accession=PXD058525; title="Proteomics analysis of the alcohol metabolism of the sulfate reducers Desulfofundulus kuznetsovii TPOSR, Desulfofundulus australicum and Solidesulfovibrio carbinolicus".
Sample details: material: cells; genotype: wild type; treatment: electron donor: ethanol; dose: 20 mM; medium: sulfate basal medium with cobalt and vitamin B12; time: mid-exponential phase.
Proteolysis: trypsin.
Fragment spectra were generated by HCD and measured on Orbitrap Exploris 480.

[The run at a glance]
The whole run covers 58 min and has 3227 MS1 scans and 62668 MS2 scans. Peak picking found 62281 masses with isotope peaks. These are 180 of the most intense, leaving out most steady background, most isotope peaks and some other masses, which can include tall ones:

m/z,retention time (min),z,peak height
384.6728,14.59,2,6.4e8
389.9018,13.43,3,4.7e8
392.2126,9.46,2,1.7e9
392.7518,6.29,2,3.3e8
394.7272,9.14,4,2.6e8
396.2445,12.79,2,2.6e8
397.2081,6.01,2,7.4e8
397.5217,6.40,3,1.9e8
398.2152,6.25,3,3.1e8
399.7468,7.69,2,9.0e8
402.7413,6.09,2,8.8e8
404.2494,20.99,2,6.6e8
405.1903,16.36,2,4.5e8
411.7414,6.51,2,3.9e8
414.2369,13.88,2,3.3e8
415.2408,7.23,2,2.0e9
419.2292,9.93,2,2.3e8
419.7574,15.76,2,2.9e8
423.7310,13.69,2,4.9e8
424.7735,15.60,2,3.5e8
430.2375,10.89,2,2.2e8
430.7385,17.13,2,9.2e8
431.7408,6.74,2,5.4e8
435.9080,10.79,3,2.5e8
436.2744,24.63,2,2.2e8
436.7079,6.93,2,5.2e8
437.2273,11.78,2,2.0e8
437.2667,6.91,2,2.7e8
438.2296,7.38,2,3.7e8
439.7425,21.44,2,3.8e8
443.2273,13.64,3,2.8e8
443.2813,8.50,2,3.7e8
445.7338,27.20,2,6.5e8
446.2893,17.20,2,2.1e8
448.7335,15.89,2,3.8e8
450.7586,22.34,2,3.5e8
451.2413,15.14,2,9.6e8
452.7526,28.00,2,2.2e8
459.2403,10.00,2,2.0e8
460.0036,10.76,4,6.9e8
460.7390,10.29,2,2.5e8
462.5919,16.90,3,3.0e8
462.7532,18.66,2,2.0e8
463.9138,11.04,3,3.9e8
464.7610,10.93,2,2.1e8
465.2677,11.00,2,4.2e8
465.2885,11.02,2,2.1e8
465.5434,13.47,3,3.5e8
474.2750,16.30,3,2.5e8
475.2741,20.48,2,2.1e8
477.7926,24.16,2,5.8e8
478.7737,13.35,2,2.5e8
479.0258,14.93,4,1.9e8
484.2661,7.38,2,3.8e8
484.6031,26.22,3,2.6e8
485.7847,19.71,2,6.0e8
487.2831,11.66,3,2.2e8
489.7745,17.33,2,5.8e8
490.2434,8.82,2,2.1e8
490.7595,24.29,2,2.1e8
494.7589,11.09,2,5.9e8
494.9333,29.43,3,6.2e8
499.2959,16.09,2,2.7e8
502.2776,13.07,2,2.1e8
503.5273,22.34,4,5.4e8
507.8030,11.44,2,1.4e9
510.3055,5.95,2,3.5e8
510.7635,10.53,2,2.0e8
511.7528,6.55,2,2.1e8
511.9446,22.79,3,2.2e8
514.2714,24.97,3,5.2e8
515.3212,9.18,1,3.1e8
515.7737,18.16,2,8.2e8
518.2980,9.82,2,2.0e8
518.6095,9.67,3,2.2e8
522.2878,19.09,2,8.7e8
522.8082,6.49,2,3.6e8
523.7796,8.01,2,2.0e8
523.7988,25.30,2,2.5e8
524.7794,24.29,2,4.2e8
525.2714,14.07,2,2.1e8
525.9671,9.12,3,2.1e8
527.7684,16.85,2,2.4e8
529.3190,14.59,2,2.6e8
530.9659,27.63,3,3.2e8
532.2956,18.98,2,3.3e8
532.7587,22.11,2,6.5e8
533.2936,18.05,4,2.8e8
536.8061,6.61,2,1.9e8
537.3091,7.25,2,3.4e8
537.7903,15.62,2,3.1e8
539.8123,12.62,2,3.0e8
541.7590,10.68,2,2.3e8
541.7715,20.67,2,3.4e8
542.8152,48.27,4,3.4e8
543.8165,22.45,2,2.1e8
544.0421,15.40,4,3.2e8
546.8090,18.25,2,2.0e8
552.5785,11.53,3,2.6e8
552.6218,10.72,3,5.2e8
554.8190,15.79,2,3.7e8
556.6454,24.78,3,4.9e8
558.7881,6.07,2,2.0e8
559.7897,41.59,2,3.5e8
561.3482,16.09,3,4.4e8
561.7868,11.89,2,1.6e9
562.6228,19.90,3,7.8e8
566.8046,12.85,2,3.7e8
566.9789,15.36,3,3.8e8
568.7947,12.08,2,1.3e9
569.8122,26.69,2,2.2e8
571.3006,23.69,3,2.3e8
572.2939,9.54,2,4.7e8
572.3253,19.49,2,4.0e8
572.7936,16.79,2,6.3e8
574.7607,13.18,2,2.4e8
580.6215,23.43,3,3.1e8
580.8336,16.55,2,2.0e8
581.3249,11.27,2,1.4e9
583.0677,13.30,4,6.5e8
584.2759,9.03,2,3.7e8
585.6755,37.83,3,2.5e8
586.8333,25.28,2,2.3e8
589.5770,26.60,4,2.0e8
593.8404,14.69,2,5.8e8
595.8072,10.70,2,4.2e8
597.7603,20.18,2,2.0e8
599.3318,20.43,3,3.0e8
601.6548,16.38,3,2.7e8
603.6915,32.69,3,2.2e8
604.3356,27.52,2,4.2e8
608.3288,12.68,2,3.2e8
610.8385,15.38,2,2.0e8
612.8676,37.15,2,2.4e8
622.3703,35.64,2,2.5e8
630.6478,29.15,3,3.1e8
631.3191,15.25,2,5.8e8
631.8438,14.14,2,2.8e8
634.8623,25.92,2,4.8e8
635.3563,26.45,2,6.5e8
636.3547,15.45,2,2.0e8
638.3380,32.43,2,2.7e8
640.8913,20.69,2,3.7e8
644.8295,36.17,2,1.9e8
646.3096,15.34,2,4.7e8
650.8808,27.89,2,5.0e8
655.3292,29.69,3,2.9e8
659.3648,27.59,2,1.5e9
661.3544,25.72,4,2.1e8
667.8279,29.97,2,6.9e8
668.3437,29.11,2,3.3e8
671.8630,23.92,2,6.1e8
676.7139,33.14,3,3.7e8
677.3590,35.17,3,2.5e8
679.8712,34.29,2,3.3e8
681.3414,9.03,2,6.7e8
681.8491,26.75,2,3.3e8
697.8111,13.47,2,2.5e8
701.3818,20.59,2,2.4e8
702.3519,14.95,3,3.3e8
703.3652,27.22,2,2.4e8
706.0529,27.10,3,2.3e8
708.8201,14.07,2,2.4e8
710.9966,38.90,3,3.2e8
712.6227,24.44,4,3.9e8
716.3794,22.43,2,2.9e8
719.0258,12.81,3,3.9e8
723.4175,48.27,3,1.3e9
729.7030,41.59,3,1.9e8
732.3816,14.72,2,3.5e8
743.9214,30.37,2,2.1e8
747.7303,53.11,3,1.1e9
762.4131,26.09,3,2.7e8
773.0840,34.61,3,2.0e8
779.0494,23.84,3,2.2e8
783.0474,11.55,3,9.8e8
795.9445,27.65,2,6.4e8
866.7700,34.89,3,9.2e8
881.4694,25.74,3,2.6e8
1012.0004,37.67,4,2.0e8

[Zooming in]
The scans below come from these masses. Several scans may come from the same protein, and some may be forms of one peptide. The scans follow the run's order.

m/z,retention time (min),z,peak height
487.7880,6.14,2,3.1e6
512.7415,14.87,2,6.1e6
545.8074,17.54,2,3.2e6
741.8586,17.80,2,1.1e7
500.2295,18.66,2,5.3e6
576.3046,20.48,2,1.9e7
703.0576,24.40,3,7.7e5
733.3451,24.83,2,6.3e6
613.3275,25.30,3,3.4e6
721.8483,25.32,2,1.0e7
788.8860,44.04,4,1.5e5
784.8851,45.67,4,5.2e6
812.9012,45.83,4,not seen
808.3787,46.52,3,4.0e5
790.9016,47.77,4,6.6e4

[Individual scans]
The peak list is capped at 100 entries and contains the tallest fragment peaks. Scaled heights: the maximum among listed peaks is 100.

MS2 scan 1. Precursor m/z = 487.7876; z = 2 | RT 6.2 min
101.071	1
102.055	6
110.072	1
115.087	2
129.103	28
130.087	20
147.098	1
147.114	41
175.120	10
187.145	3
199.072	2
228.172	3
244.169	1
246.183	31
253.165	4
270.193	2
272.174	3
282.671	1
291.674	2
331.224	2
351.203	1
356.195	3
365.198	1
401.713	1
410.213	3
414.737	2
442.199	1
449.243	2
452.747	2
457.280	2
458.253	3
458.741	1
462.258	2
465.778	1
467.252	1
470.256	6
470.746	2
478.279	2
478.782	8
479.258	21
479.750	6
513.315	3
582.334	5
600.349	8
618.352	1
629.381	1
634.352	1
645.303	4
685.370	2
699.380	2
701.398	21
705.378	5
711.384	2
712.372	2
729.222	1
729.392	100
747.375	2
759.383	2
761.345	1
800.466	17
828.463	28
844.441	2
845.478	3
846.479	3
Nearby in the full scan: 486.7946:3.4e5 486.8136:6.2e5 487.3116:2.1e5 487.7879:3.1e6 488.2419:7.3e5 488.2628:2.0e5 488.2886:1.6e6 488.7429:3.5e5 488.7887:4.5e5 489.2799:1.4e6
ID: LRAATSEVK (99%)
Interpreted peaks: {"147.114": "y1", "246.183": "y2", "462.258": "y4", "705.378": "y7", "270.193": "b2", "513.315": "b5", "600.349": "b6", "729.392": "b7", "365.198": "b7(2+)", "828.463": "b8", "414.737": "b8(2+)", "129.103": "y1-H2O", "130.087": "y1-NH3", "228.172": "y2-H2O", "253.165": "b2-NH3", "582.334": "b6-H2O", "291.674": "b6-H2O(2+)", "711.384": "b7-H2O", "712.372": "b7-NH3", "356.195": "b7-H2O(2+)", "701.398": "a7", "800.466": "a8", "478.782": "precursor-H2O(2+)", "102.055": "E immonium"}

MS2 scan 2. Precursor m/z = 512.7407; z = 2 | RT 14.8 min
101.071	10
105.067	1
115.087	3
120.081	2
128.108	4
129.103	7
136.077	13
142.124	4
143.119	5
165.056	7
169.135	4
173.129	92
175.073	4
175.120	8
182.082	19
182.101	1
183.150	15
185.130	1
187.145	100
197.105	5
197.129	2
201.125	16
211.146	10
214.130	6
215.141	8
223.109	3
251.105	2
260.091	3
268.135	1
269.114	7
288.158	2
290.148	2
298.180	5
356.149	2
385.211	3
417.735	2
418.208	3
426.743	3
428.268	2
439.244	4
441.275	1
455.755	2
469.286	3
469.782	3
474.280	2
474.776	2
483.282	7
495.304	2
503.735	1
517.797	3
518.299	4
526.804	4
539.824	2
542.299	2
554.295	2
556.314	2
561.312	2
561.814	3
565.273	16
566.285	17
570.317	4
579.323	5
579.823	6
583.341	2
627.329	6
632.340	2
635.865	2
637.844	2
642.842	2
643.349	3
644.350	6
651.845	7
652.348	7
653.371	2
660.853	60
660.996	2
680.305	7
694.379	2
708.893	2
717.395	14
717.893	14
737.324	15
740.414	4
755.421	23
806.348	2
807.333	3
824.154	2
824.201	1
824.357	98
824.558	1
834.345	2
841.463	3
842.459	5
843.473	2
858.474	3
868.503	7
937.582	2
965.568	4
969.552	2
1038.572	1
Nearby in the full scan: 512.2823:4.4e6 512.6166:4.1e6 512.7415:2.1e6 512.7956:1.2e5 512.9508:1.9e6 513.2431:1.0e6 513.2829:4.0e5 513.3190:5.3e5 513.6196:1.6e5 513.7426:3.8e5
ID: SISGDFQDR (99%)
Interpreted peaks: {"175.120": "y1", "290.148": "y2", "418.208": "y3", "565.273": "y4", "680.305": "y5", "737.324": "y6", "824.357": "y7", "201.125": "b2", "288.158": "b3", "806.348": "y7-H2O", "807.333": "y7-NH3", "173.129": "a2", "503.735": "precursor-H2O(2+)", "260.091": "int SGD", "101.071": "Q immonium", "120.081": "F immonium"}

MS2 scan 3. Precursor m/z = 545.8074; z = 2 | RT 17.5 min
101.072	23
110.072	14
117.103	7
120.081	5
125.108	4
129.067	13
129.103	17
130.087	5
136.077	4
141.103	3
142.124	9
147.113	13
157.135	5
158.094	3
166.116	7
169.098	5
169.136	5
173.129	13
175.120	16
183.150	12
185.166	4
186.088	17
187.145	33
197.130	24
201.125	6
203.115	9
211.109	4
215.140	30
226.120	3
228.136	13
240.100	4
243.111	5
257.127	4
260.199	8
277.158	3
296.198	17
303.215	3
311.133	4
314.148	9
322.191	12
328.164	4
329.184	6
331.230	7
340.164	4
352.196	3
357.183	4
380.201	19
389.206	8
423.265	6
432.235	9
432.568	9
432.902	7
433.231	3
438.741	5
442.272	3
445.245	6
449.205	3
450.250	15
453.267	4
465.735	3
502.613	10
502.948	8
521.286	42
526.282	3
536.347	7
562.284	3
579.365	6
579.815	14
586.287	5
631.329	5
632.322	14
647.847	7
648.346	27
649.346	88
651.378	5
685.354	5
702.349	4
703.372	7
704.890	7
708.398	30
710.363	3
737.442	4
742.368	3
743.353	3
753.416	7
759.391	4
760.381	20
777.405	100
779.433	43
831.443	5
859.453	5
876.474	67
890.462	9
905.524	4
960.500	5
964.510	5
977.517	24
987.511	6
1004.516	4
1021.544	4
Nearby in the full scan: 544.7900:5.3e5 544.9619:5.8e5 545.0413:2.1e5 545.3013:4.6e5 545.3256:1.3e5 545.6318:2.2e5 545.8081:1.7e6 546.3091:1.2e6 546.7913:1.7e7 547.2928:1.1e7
ID: LTVQQAQFR (99%)
Interpreted peaks: {"175.120": "y1", "322.191": "y2", "450.250": "y3", "521.286": "y4", "649.346": "y5", "777.405": "y6", "389.206": "y6(2+)", "876.474": "y7", "438.741": "y7(2+)", "977.517": "y8", "215.140": "b2", "442.272": "b4", "158.094": "y1-NH3", "432.235": "y3-H2O", "632.322": "y5-NH3", "760.381": "y6-NH3", "859.453": "y7-NH3", "960.500": "y8-NH3", "197.130": "b2-H2O", "296.198": "b3-H2O", "187.145": "a2", "173.129": "int TV-CO", "201.125": "int TV", "228.136": "int VQ", "257.127": "int QQ", "328.164": "int QQA", "329.184": "int TVQ", "101.072": "Q immonium", "120.081": "F immonium"}
Probably mixed in: AGGQAGDLYLK, charge 2, m/z 546.79; its peaks: b2 129.067, y1 147.113, b3 186.088, y2 260.199, b4 314.148, y3 423.265, y4 536.347, y5 651.378, y6 708.398, y7 779.433, y9 964.510, y10 1021.544

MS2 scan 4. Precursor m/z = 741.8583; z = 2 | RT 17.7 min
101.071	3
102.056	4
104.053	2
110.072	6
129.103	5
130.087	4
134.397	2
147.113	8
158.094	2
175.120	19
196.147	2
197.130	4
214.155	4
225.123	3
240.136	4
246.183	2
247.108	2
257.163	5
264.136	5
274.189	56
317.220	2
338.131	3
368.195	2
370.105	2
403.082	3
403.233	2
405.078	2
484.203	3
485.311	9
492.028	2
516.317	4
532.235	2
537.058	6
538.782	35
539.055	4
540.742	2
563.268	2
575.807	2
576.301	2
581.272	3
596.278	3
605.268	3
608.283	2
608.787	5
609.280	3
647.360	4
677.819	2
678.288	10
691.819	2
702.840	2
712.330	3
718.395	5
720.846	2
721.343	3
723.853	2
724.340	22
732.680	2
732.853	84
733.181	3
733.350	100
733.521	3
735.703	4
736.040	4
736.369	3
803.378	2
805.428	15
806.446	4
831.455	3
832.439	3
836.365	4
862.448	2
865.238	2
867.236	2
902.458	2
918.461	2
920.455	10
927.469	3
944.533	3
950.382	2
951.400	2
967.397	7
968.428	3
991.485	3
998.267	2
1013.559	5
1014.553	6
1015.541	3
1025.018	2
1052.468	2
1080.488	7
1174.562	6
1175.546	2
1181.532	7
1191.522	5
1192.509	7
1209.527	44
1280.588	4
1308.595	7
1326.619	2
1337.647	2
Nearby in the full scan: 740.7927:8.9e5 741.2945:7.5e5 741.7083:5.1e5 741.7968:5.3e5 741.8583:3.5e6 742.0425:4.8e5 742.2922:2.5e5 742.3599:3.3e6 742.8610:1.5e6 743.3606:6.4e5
ID: QYDRDSAMLEVR (99%)
Interpreted peaks: {"175.120": "y1", "274.189": "y2", "403.233": "y3", "516.317": "y4", "647.360": "y5", "718.395": "y6", "805.428": "y7", "920.455": "y8", "538.782": "y9(2+)", "678.288": "b5", "836.365": "b7", "967.397": "b8", "484.203": "b8(2+)", "1080.488": "b9", "540.742": "b9(2+)", "1209.527": "b10", "605.268": "b10(2+)", "1308.595": "b11", "158.094": "y1-NH3", "257.163": "y2-NH3", "1174.562": "y10-NH3", "950.382": "b8-NH3", "532.235": "b9-NH3(2+)", "1191.522": "b10-H2O", "1192.509": "b10-NH3", "101.071": "a1", "264.136": "a2", "1181.532": "a10", "732.853": "precursor-H2O(2+)", "733.350": "precursor-NH3(2+)", "102.056": "E immonium", "104.053": "M immonium"}

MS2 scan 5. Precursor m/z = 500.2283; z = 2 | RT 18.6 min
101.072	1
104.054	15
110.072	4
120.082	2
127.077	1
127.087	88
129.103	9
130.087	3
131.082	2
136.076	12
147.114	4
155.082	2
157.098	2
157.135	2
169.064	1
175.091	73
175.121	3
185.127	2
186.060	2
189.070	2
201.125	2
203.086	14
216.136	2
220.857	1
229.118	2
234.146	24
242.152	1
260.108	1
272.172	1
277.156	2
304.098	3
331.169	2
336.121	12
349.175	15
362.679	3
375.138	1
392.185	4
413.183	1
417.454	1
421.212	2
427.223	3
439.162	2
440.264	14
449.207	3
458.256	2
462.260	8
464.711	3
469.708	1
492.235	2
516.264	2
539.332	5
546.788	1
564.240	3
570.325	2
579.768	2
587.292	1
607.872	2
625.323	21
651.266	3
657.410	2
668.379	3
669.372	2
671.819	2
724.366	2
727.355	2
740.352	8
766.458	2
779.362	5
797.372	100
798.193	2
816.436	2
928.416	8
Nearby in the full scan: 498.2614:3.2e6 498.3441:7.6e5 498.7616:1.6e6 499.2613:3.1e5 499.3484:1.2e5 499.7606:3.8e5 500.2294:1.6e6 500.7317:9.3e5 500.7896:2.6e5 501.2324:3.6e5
ID: AMGDYLDSK (99%)
Interpreted peaks: {"147.114": "y1", "234.146": "y2", "349.175": "y3", "462.260": "y4", "625.323": "y5", "740.352": "y6", "797.372": "y7", "928.416": "y8", "464.711": "y8(2+)", "203.086": "b2", "260.108": "b3", "375.138": "b4", "129.103": "y1-H2O", "130.087": "y1-NH3", "216.136": "y2-H2O", "779.362": "y7-H2O", "175.091": "a2", "189.070": "int MG", "201.125": "int LD-CO", "229.118": "int LD", "277.156": "int YL", "304.098": "int MGD", "336.121": "int GDY", "392.185": "int DYL", "449.207": "int GDYL", "104.054": "M immonium", "136.076": "Y immonium"}

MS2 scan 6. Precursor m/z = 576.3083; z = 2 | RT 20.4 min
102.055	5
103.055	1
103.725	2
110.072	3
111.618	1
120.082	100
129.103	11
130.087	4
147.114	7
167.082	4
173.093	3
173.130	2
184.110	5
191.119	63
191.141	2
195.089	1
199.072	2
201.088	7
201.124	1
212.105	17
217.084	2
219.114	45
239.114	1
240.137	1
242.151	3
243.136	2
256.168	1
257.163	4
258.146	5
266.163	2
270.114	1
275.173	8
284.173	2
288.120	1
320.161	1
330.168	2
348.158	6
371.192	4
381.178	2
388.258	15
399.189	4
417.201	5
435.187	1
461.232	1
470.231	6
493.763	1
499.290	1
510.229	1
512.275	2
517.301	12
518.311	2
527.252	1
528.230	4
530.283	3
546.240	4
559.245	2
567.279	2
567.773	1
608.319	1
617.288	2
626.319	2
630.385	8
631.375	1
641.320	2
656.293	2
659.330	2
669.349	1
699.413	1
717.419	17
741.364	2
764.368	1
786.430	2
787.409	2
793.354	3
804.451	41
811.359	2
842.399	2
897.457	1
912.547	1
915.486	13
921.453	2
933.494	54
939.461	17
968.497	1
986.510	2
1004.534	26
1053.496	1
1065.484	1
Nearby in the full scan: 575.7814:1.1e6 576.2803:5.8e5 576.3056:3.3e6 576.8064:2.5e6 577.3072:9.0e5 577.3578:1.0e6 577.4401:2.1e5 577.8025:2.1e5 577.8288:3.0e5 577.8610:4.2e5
ID: FAESSLELQK (90%)
Interpreted peaks: {"147.114": "y1", "275.173": "y2", "388.258": "y3", "517.301": "y4", "630.385": "y5", "717.419": "y6", "804.451": "y7", "933.494": "y8", "1004.534": "y9", "219.114": "b2", "348.158": "b3", "435.187": "b4", "129.103": "y1-H2O", "130.087": "y1-NH3", "257.163": "y2-H2O", "258.146": "y2-NH3", "499.290": "y4-H2O", "699.413": "y6-H2O", "915.486": "y8-H2O", "493.763": "y9-H2O(2+)", "191.119": "a2", "320.161": "a3", "173.093": "int AE-CO", "173.130": "int SL-CO", "199.072": "int ES-H2O", "201.088": "int AE", "201.124": "int SL", "217.084": "int ES", "242.151": "int LQ", "243.136": "int LE", "288.120": "int AES", "330.168": "int SLE", "371.192": "int ELQ", "417.201": "int ESSL", "102.055": "E immonium", "120.082": "F immonium"}

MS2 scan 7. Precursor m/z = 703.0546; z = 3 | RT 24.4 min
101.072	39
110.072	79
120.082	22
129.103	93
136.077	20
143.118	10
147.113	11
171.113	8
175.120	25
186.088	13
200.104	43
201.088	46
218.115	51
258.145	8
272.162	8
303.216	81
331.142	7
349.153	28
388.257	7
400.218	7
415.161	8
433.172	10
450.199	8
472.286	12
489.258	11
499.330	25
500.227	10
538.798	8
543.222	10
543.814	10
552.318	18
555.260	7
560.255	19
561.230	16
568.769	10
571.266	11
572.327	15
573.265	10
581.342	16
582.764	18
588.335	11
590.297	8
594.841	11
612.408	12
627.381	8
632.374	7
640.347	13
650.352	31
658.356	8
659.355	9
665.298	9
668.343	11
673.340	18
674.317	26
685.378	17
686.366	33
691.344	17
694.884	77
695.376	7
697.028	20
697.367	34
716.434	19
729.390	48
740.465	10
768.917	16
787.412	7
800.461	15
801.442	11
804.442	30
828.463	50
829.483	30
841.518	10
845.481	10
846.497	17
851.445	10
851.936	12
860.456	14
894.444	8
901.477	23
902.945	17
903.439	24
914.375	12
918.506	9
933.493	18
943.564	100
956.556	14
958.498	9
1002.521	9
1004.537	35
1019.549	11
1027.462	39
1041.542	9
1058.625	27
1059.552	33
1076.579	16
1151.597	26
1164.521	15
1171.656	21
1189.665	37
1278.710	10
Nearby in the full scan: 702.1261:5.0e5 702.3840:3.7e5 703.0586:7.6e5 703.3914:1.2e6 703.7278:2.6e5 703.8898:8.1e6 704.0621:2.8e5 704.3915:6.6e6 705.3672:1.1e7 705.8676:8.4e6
Compared with scan 6, the neutral mass is about 955.54 Da heavier. Shared peaks include that scan's y1, y3, y7, y8 and y9.
ID: LRAATSEVKFAESSLELQK (90%)
Interpreted peaks: {"147.113": "y1", "388.257": "y3", "804.442": "y7", "933.493": "y8", "1004.537": "y9", "1151.597": "y10", "640.347": "y11(2+)", "729.390": "b7", "828.463": "b8", "956.556": "b9", "552.318": "b10(2+)", "860.456": "b16(2+)", "129.103": "y1-H2O", "258.145": "y2-NH3", "787.412": "y7-NH3", "851.445": "b16-H2O(2+)", "851.936": "b16-NH3(2+)", "800.461": "a8", "697.367": "precursor-NH3(3+)", "101.072": "Q immonium", "120.082": "F immonium"}
Probably mixed in: QGYTQLKVTGIQA, charge 2, m/z 703.89; its peaks: b2 186.088, y2 218.115, b3 349.153, b4 450.199, y6 588.335, b6 691.344, y7 716.434, b8 918.506, y10 1058.625, b10 1076.579, b11 1189.665, y12 1278.710

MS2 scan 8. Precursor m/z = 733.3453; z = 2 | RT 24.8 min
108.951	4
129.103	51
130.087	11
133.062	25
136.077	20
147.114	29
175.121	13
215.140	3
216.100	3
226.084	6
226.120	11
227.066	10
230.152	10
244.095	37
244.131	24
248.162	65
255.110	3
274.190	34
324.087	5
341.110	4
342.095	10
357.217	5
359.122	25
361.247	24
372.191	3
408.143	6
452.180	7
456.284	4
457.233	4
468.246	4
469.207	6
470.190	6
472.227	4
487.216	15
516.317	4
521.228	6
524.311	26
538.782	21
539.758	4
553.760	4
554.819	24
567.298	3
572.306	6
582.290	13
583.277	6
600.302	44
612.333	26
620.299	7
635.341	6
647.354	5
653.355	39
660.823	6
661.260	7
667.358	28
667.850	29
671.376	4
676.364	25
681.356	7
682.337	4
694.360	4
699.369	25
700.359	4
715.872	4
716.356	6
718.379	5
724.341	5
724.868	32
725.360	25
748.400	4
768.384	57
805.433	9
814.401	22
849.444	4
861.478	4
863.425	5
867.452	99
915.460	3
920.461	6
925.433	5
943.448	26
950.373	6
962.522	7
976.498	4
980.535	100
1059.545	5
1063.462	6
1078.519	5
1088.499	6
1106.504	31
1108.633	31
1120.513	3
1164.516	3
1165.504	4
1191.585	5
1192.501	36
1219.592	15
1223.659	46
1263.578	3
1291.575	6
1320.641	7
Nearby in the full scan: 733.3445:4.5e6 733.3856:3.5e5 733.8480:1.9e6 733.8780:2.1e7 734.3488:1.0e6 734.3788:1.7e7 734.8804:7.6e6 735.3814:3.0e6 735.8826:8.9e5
Against scan 4, the neutral mass is about 17.03 Da lighter. Shared peaks include that scan's y1, y2, y4, y5, y7, y8 and y9(2+). Moved by the same mass: that scan's b5 to 661.260, b8 to 950.373, b9 to 1063.462, b10 to 1192.501, b11 to 1291.575.
ID: (pyro)-QYDRDSAMLEVR (90%)
Interpreted peaks: {"175.121": "y1", "274.190": "y2", "516.317": "y4", "647.354": "y5", "805.433": "y7", "920.461": "y8", "538.782": "y9(2+)", "1191.585": "y10", "661.260": "b5", "950.373": "b8", "1063.462": "b9", "1192.501": "b10", "1291.575": "b11", "1059.545": "y9-NH3", "1263.578": "a11", "724.341": "precursor-H2O(2+)", "136.077": "Y immonium"}
Probably mixed in: DQDKLVDEYLTK, charge 2, m/z 733.88; its peaks: y1 147.114, b2 244.095, y2 248.162, b3 359.122, y3 361.247, b4 487.216, y4 524.311, b5 600.302, y5 653.355, b6 699.369, y6 768.384, b7 814.401, y7 867.452, b8 943.448, y8 980.535, b9 1106.504, y9 1108.633, b10 1219.592, y10 1223.659, b11 1320.641

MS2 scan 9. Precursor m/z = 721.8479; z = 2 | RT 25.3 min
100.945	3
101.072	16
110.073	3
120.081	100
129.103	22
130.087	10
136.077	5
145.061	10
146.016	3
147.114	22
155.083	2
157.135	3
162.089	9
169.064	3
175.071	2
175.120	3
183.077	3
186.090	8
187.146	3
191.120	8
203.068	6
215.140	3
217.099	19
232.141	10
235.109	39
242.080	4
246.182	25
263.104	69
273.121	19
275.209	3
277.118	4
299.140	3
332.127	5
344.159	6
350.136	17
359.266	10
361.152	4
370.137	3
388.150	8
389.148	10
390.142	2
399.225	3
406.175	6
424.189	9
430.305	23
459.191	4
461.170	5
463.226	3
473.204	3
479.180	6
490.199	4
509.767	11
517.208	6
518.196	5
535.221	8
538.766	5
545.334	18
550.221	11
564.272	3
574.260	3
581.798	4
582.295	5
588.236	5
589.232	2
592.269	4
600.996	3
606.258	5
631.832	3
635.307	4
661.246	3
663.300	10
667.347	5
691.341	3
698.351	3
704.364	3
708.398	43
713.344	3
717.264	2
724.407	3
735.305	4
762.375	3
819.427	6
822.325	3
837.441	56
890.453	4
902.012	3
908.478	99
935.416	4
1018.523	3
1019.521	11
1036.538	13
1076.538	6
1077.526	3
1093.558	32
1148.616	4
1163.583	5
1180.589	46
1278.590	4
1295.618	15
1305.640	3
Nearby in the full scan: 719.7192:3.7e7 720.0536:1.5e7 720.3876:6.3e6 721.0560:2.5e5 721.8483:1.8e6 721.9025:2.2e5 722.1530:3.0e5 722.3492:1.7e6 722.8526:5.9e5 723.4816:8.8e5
ID: FDSGQAEYDAIVK (99%)
Interpreted peaks: {"147.114": "y1", "246.182": "y2", "359.266": "y3", "430.305": "y4", "545.334": "y5", "708.398": "y6", "837.441": "y7", "908.478": "y8", "1036.538": "y9", "1093.558": "y10", "1180.589": "y11", "1295.618": "y12", "263.104": "b2", "350.136": "b3", "535.221": "b5", "606.258": "b6", "735.305": "b7", "129.103": "y1-H2O", "130.087": "y1-NH3", "819.427": "y7-H2O", "1018.523": "y9-H2O", "509.767": "y9-H2O(2+)", "1076.538": "y10-NH3", "538.766": "y10-NH3(2+)", "581.798": "y11-H2O(2+)", "1278.590": "y12-NH3", "332.127": "b3-H2O", "389.148": "b4-H2O", "517.208": "b5-H2O", "518.196": "b5-NH3", "589.232": "b6-NH3", "235.109": "a2", "145.061": "int SG", "175.071": "int DS-CO", "186.090": "int GQ", "203.068": "int DS", "273.121": "int SGQ", "344.159": "int SGQA", "388.150": "int DSGQ", "399.225": "int DAIV", "479.180": "int AEYD", "101.072": "Q immonium", "120.081": "F immonium", "136.077": "Y immonium", "582.295": "y11-H2O(2+) 13C"}

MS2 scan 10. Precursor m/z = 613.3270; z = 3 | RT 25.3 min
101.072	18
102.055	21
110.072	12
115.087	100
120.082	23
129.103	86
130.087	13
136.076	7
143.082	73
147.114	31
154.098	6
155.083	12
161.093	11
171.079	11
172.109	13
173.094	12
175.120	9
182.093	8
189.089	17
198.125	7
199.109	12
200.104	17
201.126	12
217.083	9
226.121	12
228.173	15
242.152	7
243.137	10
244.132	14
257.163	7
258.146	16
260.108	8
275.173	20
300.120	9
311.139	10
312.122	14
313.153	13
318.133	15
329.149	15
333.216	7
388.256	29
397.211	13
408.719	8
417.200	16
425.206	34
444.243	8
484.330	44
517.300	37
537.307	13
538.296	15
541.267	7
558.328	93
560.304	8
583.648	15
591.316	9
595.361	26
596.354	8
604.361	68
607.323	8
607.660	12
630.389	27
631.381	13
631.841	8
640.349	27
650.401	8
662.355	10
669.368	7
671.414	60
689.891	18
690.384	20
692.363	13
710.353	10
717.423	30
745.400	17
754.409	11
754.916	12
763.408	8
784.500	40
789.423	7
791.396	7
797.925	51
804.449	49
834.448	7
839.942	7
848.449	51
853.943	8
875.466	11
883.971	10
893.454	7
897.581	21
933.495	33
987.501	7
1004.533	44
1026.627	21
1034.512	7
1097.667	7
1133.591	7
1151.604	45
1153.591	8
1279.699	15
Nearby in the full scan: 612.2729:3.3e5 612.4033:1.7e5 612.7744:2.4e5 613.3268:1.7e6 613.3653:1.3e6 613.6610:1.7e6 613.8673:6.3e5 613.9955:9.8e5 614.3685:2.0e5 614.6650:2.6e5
Compared with scan 7, this peptide measures about 269.18 Da lighter. Recurring here: scan 7's y1, y3, y7, y8, y9, y10 and y11(2+).
ID: AATSEVKFAESSLELQK (99%)
Interpreted peaks: {"147.114": "y1", "275.173": "y2", "388.256": "y3", "517.300": "y4", "630.389": "y5", "717.423": "y6", "804.449": "y7", "933.495": "y8", "1004.533": "y9", "1151.604": "y10", "1279.699": "y11", "640.349": "y11(2+)", "689.891": "y12(2+)", "754.409": "y13(2+)", "797.925": "y14(2+)", "848.449": "y15(2+)", "883.971": "y16(2+)", "143.082": "b2", "244.132": "b3", "834.448": "b8", "1034.512": "b10", "129.103": "y1-H2O", "130.087": "y1-NH3", "257.163": "y2-H2O", "258.146": "y2-NH3", "987.501": "y9-NH3", "1133.591": "y10-H2O", "631.841": "y11-NH3(2+)", "745.400": "y13-H2O(2+)", "789.423": "y14-NH3(2+)", "839.942": "y15-NH3(2+)", "875.466": "y16-NH3(2+)", "226.121": "b3-H2O", "313.153": "b4-H2O", "541.267": "b6-H2O", "669.368": "b7-H2O", "408.719": "b8-H2O(2+)", "444.243": "b9-H2O(2+)", "115.087": "a2", "607.323": "precursor-H2O(3+)", "607.660": "precursor-NH3(3+)", "155.083": "int AT-H2O", "161.093": "int TS-CO", "171.079": "int TS-H2O", "173.094": "int AT", "189.089": "int TS", "201.126": "int SL", "217.083": "int SE", "228.173": "int VK", "242.152": "int LQ", "243.137": "int LE", "300.120": "int TSE-H2O", "318.133": "int TSE", "417.200": "int TSEV", "101.072": "Q immonium", "102.055": "E immonium", "120.082": "F immonium", "754.916": "y13(2+) 13C"}
Probably mixed in: QAELLLPQSVK, charge 2, m/z 613.37; its peaks: b2 200.104, b3 329.149, y3 333.216, y5 558.328, y6 671.414, y7 784.500, y8 897.581, y9 1026.627, y10 1097.667

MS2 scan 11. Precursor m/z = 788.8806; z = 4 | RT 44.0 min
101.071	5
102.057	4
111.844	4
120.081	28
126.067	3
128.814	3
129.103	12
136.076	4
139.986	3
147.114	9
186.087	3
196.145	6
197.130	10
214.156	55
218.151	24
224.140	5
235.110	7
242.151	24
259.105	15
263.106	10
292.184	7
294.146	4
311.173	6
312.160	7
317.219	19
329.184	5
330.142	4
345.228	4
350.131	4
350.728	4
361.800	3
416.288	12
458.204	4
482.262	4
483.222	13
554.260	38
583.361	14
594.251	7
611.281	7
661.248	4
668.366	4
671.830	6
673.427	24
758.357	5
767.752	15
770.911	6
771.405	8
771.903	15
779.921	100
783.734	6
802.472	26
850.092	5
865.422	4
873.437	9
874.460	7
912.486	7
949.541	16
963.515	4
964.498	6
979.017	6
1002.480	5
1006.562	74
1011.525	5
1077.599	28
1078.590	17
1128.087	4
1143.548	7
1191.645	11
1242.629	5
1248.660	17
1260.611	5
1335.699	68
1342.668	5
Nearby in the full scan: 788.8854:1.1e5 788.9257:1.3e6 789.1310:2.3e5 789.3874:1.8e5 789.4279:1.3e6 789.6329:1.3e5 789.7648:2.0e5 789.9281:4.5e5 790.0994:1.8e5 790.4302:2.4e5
Compared with scan 9, the neutral mass is about 1709.81 Da heavier. The peaks in common include scan 9's b2, b3 and y1.
ID: FDSGQAEYDAIVKAMGDYLDSKQNM(ox)LVK (90%)
Interpreted peaks: {"147.114": "y1", "963.515": "y8", "482.262": "y8(2+)", "1191.645": "y10", "1128.087": "y20(2+)", "873.437": "y23(3+)", "1002.480": "y27(3+)", "263.106": "b2", "350.131": "b3", "129.103": "y1-H2O", "235.110": "a2", "101.071": "Q immonium", "102.057": "E immonium", "120.081": "F immonium", "136.076": "Y immonium"}
Probably mixed in: QISGNAGFEGSIVVAK, charge 2, m/z 788.93; its peaks: y2 218.151, b2 242.151, y3 317.219, b3 329.184, y4 416.288, y7 673.427, y8 802.472, y9 949.541, y10 1006.562, y11 1077.599, y13 1248.660, y14 1335.699

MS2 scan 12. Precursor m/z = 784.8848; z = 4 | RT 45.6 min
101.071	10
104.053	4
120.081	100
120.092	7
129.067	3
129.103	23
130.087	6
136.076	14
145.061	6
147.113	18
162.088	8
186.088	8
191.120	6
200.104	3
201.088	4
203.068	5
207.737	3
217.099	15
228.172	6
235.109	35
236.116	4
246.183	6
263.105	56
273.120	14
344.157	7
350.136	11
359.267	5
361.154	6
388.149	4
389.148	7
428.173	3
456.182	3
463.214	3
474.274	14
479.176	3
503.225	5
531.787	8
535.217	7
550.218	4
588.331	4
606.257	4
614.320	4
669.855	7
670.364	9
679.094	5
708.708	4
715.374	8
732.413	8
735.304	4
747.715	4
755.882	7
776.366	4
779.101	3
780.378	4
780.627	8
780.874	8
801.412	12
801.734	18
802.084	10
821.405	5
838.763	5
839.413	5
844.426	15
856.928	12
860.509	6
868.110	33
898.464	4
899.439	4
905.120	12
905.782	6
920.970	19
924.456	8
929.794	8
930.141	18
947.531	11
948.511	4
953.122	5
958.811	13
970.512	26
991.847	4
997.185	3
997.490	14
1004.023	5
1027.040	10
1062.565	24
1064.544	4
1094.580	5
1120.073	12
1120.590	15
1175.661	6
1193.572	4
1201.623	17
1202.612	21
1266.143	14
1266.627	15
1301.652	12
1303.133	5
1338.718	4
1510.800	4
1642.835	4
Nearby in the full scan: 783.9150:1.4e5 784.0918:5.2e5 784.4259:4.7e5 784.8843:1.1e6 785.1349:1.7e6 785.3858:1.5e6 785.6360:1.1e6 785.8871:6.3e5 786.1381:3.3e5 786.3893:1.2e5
Relative to scan 11, this peptide measures about 15.98 Da lighter. The peaks in common include that scan's b2, b3 and y1. Shifted by that mass, divided by the ion's charge: that scan's y8 to 947.531, y8(2+) to 474.274, y10 to 1175.661, y20(2+) to 1120.073, y23(3+) to 868.110.
ID: FDSGQAEYDAIVKAMGDYLDSKQNMLVK (99%)
Interpreted peaks: {"147.113": "y1", "246.183": "y2", "359.267": "y3", "732.413": "y6", "860.509": "y7", "947.531": "y8", "474.274": "y8(2+)", "1062.565": "y9", "531.787": "y9(2+)", "1175.661": "y10", "588.331": "y10(2+)", "1338.718": "y11", "669.855": "y11(2+)", "755.882": "y13(2+)", "821.405": "y14(2+)", "856.928": "y15(2+)", "920.970": "y16(2+)", "614.320": "y16(3+)", "970.512": "y17(2+)", "1027.040": "y18(2+)", "708.708": "y19(3+)", "1120.073": "y20(2+)", "1201.623": "y21(2+)", "801.412": "y21(3+)", "1266.143": "y22(2+)", "844.426": "y22(3+)", "1301.652": "y23(2+)", "868.110": "y23(3+)", "929.794": "y25(3+)", "958.811": "y26(3+)", "263.105": "b2", "350.136": "b3", "535.217": "b5", "606.257": "b6", "735.304": "b7", "997.490": "b27(3+)", "129.103": "y1-H2O", "130.087": "y1-NH3", "228.172": "y2-H2O", "715.374": "y6-NH3", "389.148": "b4-H2O", "235.109": "a2", "780.378": "precursor-H2O(4+)", "780.627": "precursor-NH3(4+)", "145.061": "int SG", "186.088": "int GQ", "200.104": "int QA", "201.088": "int AE", "203.068": "int DS", "273.120": "int SGQ", "344.157": "int SGQA", "388.149": "int DSGQ", "479.176": "int AEYD", "101.071": "Q immonium", "104.053": "M immonium", "120.081": "F immonium", "136.076": "Y immonium", "780.874": "precursor-NH3(4+) 13C"}

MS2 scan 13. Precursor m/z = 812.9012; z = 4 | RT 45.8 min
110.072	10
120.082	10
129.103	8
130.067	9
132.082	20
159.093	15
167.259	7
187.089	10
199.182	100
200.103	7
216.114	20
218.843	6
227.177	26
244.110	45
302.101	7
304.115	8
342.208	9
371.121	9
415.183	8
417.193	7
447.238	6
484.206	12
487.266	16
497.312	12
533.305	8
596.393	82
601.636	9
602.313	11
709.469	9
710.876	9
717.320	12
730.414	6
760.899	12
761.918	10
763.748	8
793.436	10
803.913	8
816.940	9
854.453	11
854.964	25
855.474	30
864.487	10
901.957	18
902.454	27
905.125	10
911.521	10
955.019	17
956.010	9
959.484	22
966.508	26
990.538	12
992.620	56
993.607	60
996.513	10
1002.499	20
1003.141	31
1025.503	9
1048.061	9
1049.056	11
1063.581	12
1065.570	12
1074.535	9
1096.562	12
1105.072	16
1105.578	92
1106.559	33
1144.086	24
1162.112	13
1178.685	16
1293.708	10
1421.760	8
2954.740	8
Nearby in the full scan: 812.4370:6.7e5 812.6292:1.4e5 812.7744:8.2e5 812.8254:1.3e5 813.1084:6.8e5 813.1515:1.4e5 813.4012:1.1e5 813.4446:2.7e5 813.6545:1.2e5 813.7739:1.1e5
ID: GWEYAFAHPEEALDIVMSHVSAAHLPTNR (90%)
Interpreted peaks: {"487.266": "y4", "966.508": "y9", "533.305": "y10(2+)", "816.940": "y15(2+)", "1144.086": "y21(2+)", "905.125": "y25(3+)", "959.484": "y26(3+)", "1002.499": "y27(3+)", "244.110": "b2", "1025.503": "b28(3+)", "216.114": "a2", "110.072": "H immonium", "120.082": "F immonium", "159.093": "W immonium"}

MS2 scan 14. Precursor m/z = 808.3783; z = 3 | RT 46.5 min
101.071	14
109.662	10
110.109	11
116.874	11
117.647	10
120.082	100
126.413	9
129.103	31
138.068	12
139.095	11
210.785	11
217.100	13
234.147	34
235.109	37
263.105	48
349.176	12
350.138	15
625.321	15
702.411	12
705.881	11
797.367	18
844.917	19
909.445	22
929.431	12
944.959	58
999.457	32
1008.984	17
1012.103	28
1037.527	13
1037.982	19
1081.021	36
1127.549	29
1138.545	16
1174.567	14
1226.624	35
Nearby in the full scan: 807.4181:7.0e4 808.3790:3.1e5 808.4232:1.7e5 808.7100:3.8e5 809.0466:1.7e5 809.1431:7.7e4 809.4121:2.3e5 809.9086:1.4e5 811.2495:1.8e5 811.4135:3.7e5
Against scan 12, this peptide measures about 713.40 Da lighter. Shared peaks include scan 12's b2 and b3. Moved by the same mass, divided by the ion's charge: scan 12's y9 to 349.176 (y3 here), y11 to 625.321 (y5 here), y21(2+) to 844.917 (y15(2+) here), y22(2+) to 909.445 (y16(2+) here), y23(2+) to 944.959 (y17(2+) here).
ID: FDSGQAEYDAIVKAMGDYLDSK (99%)
Interpreted peaks: {"234.147": "y2", "349.176": "y3", "625.321": "y5", "797.367": "y7", "999.457": "y9", "1127.549": "y10", "1226.624": "y11", "705.881": "y13(2+)", "844.917": "y15(2+)", "909.445": "y16(2+)", "944.959": "y17(2+)", "1008.984": "y18(2+)", "1081.021": "y20(2+)", "1138.545": "y21(2+)", "263.105": "b2", "350.138": "b3", "1037.982": "b19(2+)", "129.103": "y1-H2O", "235.109": "a2", "101.071": "Q immonium", "120.082": "F immonium"}

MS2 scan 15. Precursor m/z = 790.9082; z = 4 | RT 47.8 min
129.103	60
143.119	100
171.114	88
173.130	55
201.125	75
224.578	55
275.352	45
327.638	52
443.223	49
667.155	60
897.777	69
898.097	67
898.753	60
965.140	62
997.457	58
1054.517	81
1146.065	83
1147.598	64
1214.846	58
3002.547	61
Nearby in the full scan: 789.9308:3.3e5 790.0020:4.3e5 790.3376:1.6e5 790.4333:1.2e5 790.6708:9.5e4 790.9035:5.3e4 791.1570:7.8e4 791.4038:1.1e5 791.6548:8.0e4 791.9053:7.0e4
ID: unidentified

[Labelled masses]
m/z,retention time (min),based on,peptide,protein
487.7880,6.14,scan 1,LRAATSEVK,TolC family protein (A0A4P6HH02)
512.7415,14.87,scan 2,SISGDFQDR,TolC family protein (A0A4P6HH02)
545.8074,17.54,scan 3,LTVQQAQFR,TolC family protein (A0A4P6HH02)
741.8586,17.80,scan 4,QYDRDSAMLEVR,TolC family protein (A0A4P6HH02)
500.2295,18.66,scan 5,AMGDYLDSK,TolC family protein (A0A4P6HH02)
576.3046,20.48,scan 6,FAESSLELQK,TolC family protein (A0A4P6HH02)
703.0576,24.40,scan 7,LRAATSEVKFAESSLELQK,TolC family protein (A0A4P6HH02)
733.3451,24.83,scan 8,(pyro)-QYDRDSAMLEVR,TolC family protein (A0A4P6HH02)
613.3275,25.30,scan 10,AATSEVKFAESSLELQK,TolC family protein (A0A4P6HH02)
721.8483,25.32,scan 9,FDSGQAEYDAIVK,TolC family protein (A0A4P6HH02)
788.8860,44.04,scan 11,FDSGQAEYDAIVKAMGDYLDSKQNM(ox)LVK,TolC family protein (A0A4P6HH02)
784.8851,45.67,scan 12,FDSGQAEYDAIVKAMGDYLDSKQNMLVK,TolC family protein (A0A4P6HH02)
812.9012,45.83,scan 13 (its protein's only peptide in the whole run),GWEYAFAHPEEALDIVMSHVSAAHLPTNR,Thiamine pyrimidine synthase (A0A4P6HNN1) (rests on one peptide)
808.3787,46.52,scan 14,FDSGQAEYDAIVKAMGDYLDSK,TolC family protein (A0A4P6HH02)
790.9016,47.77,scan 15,unassigned,-

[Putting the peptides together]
- Scans 1, 2, 3, 4, 5, 6, 7, 8, 9, 10, 11, 12 and 14: 11 peptides of TolC family protein (C3Y92_01715, A0A4P6HH02, Solidesulfovibrio carbinolicus). These scans cover residues 468-544 of its 554 residues.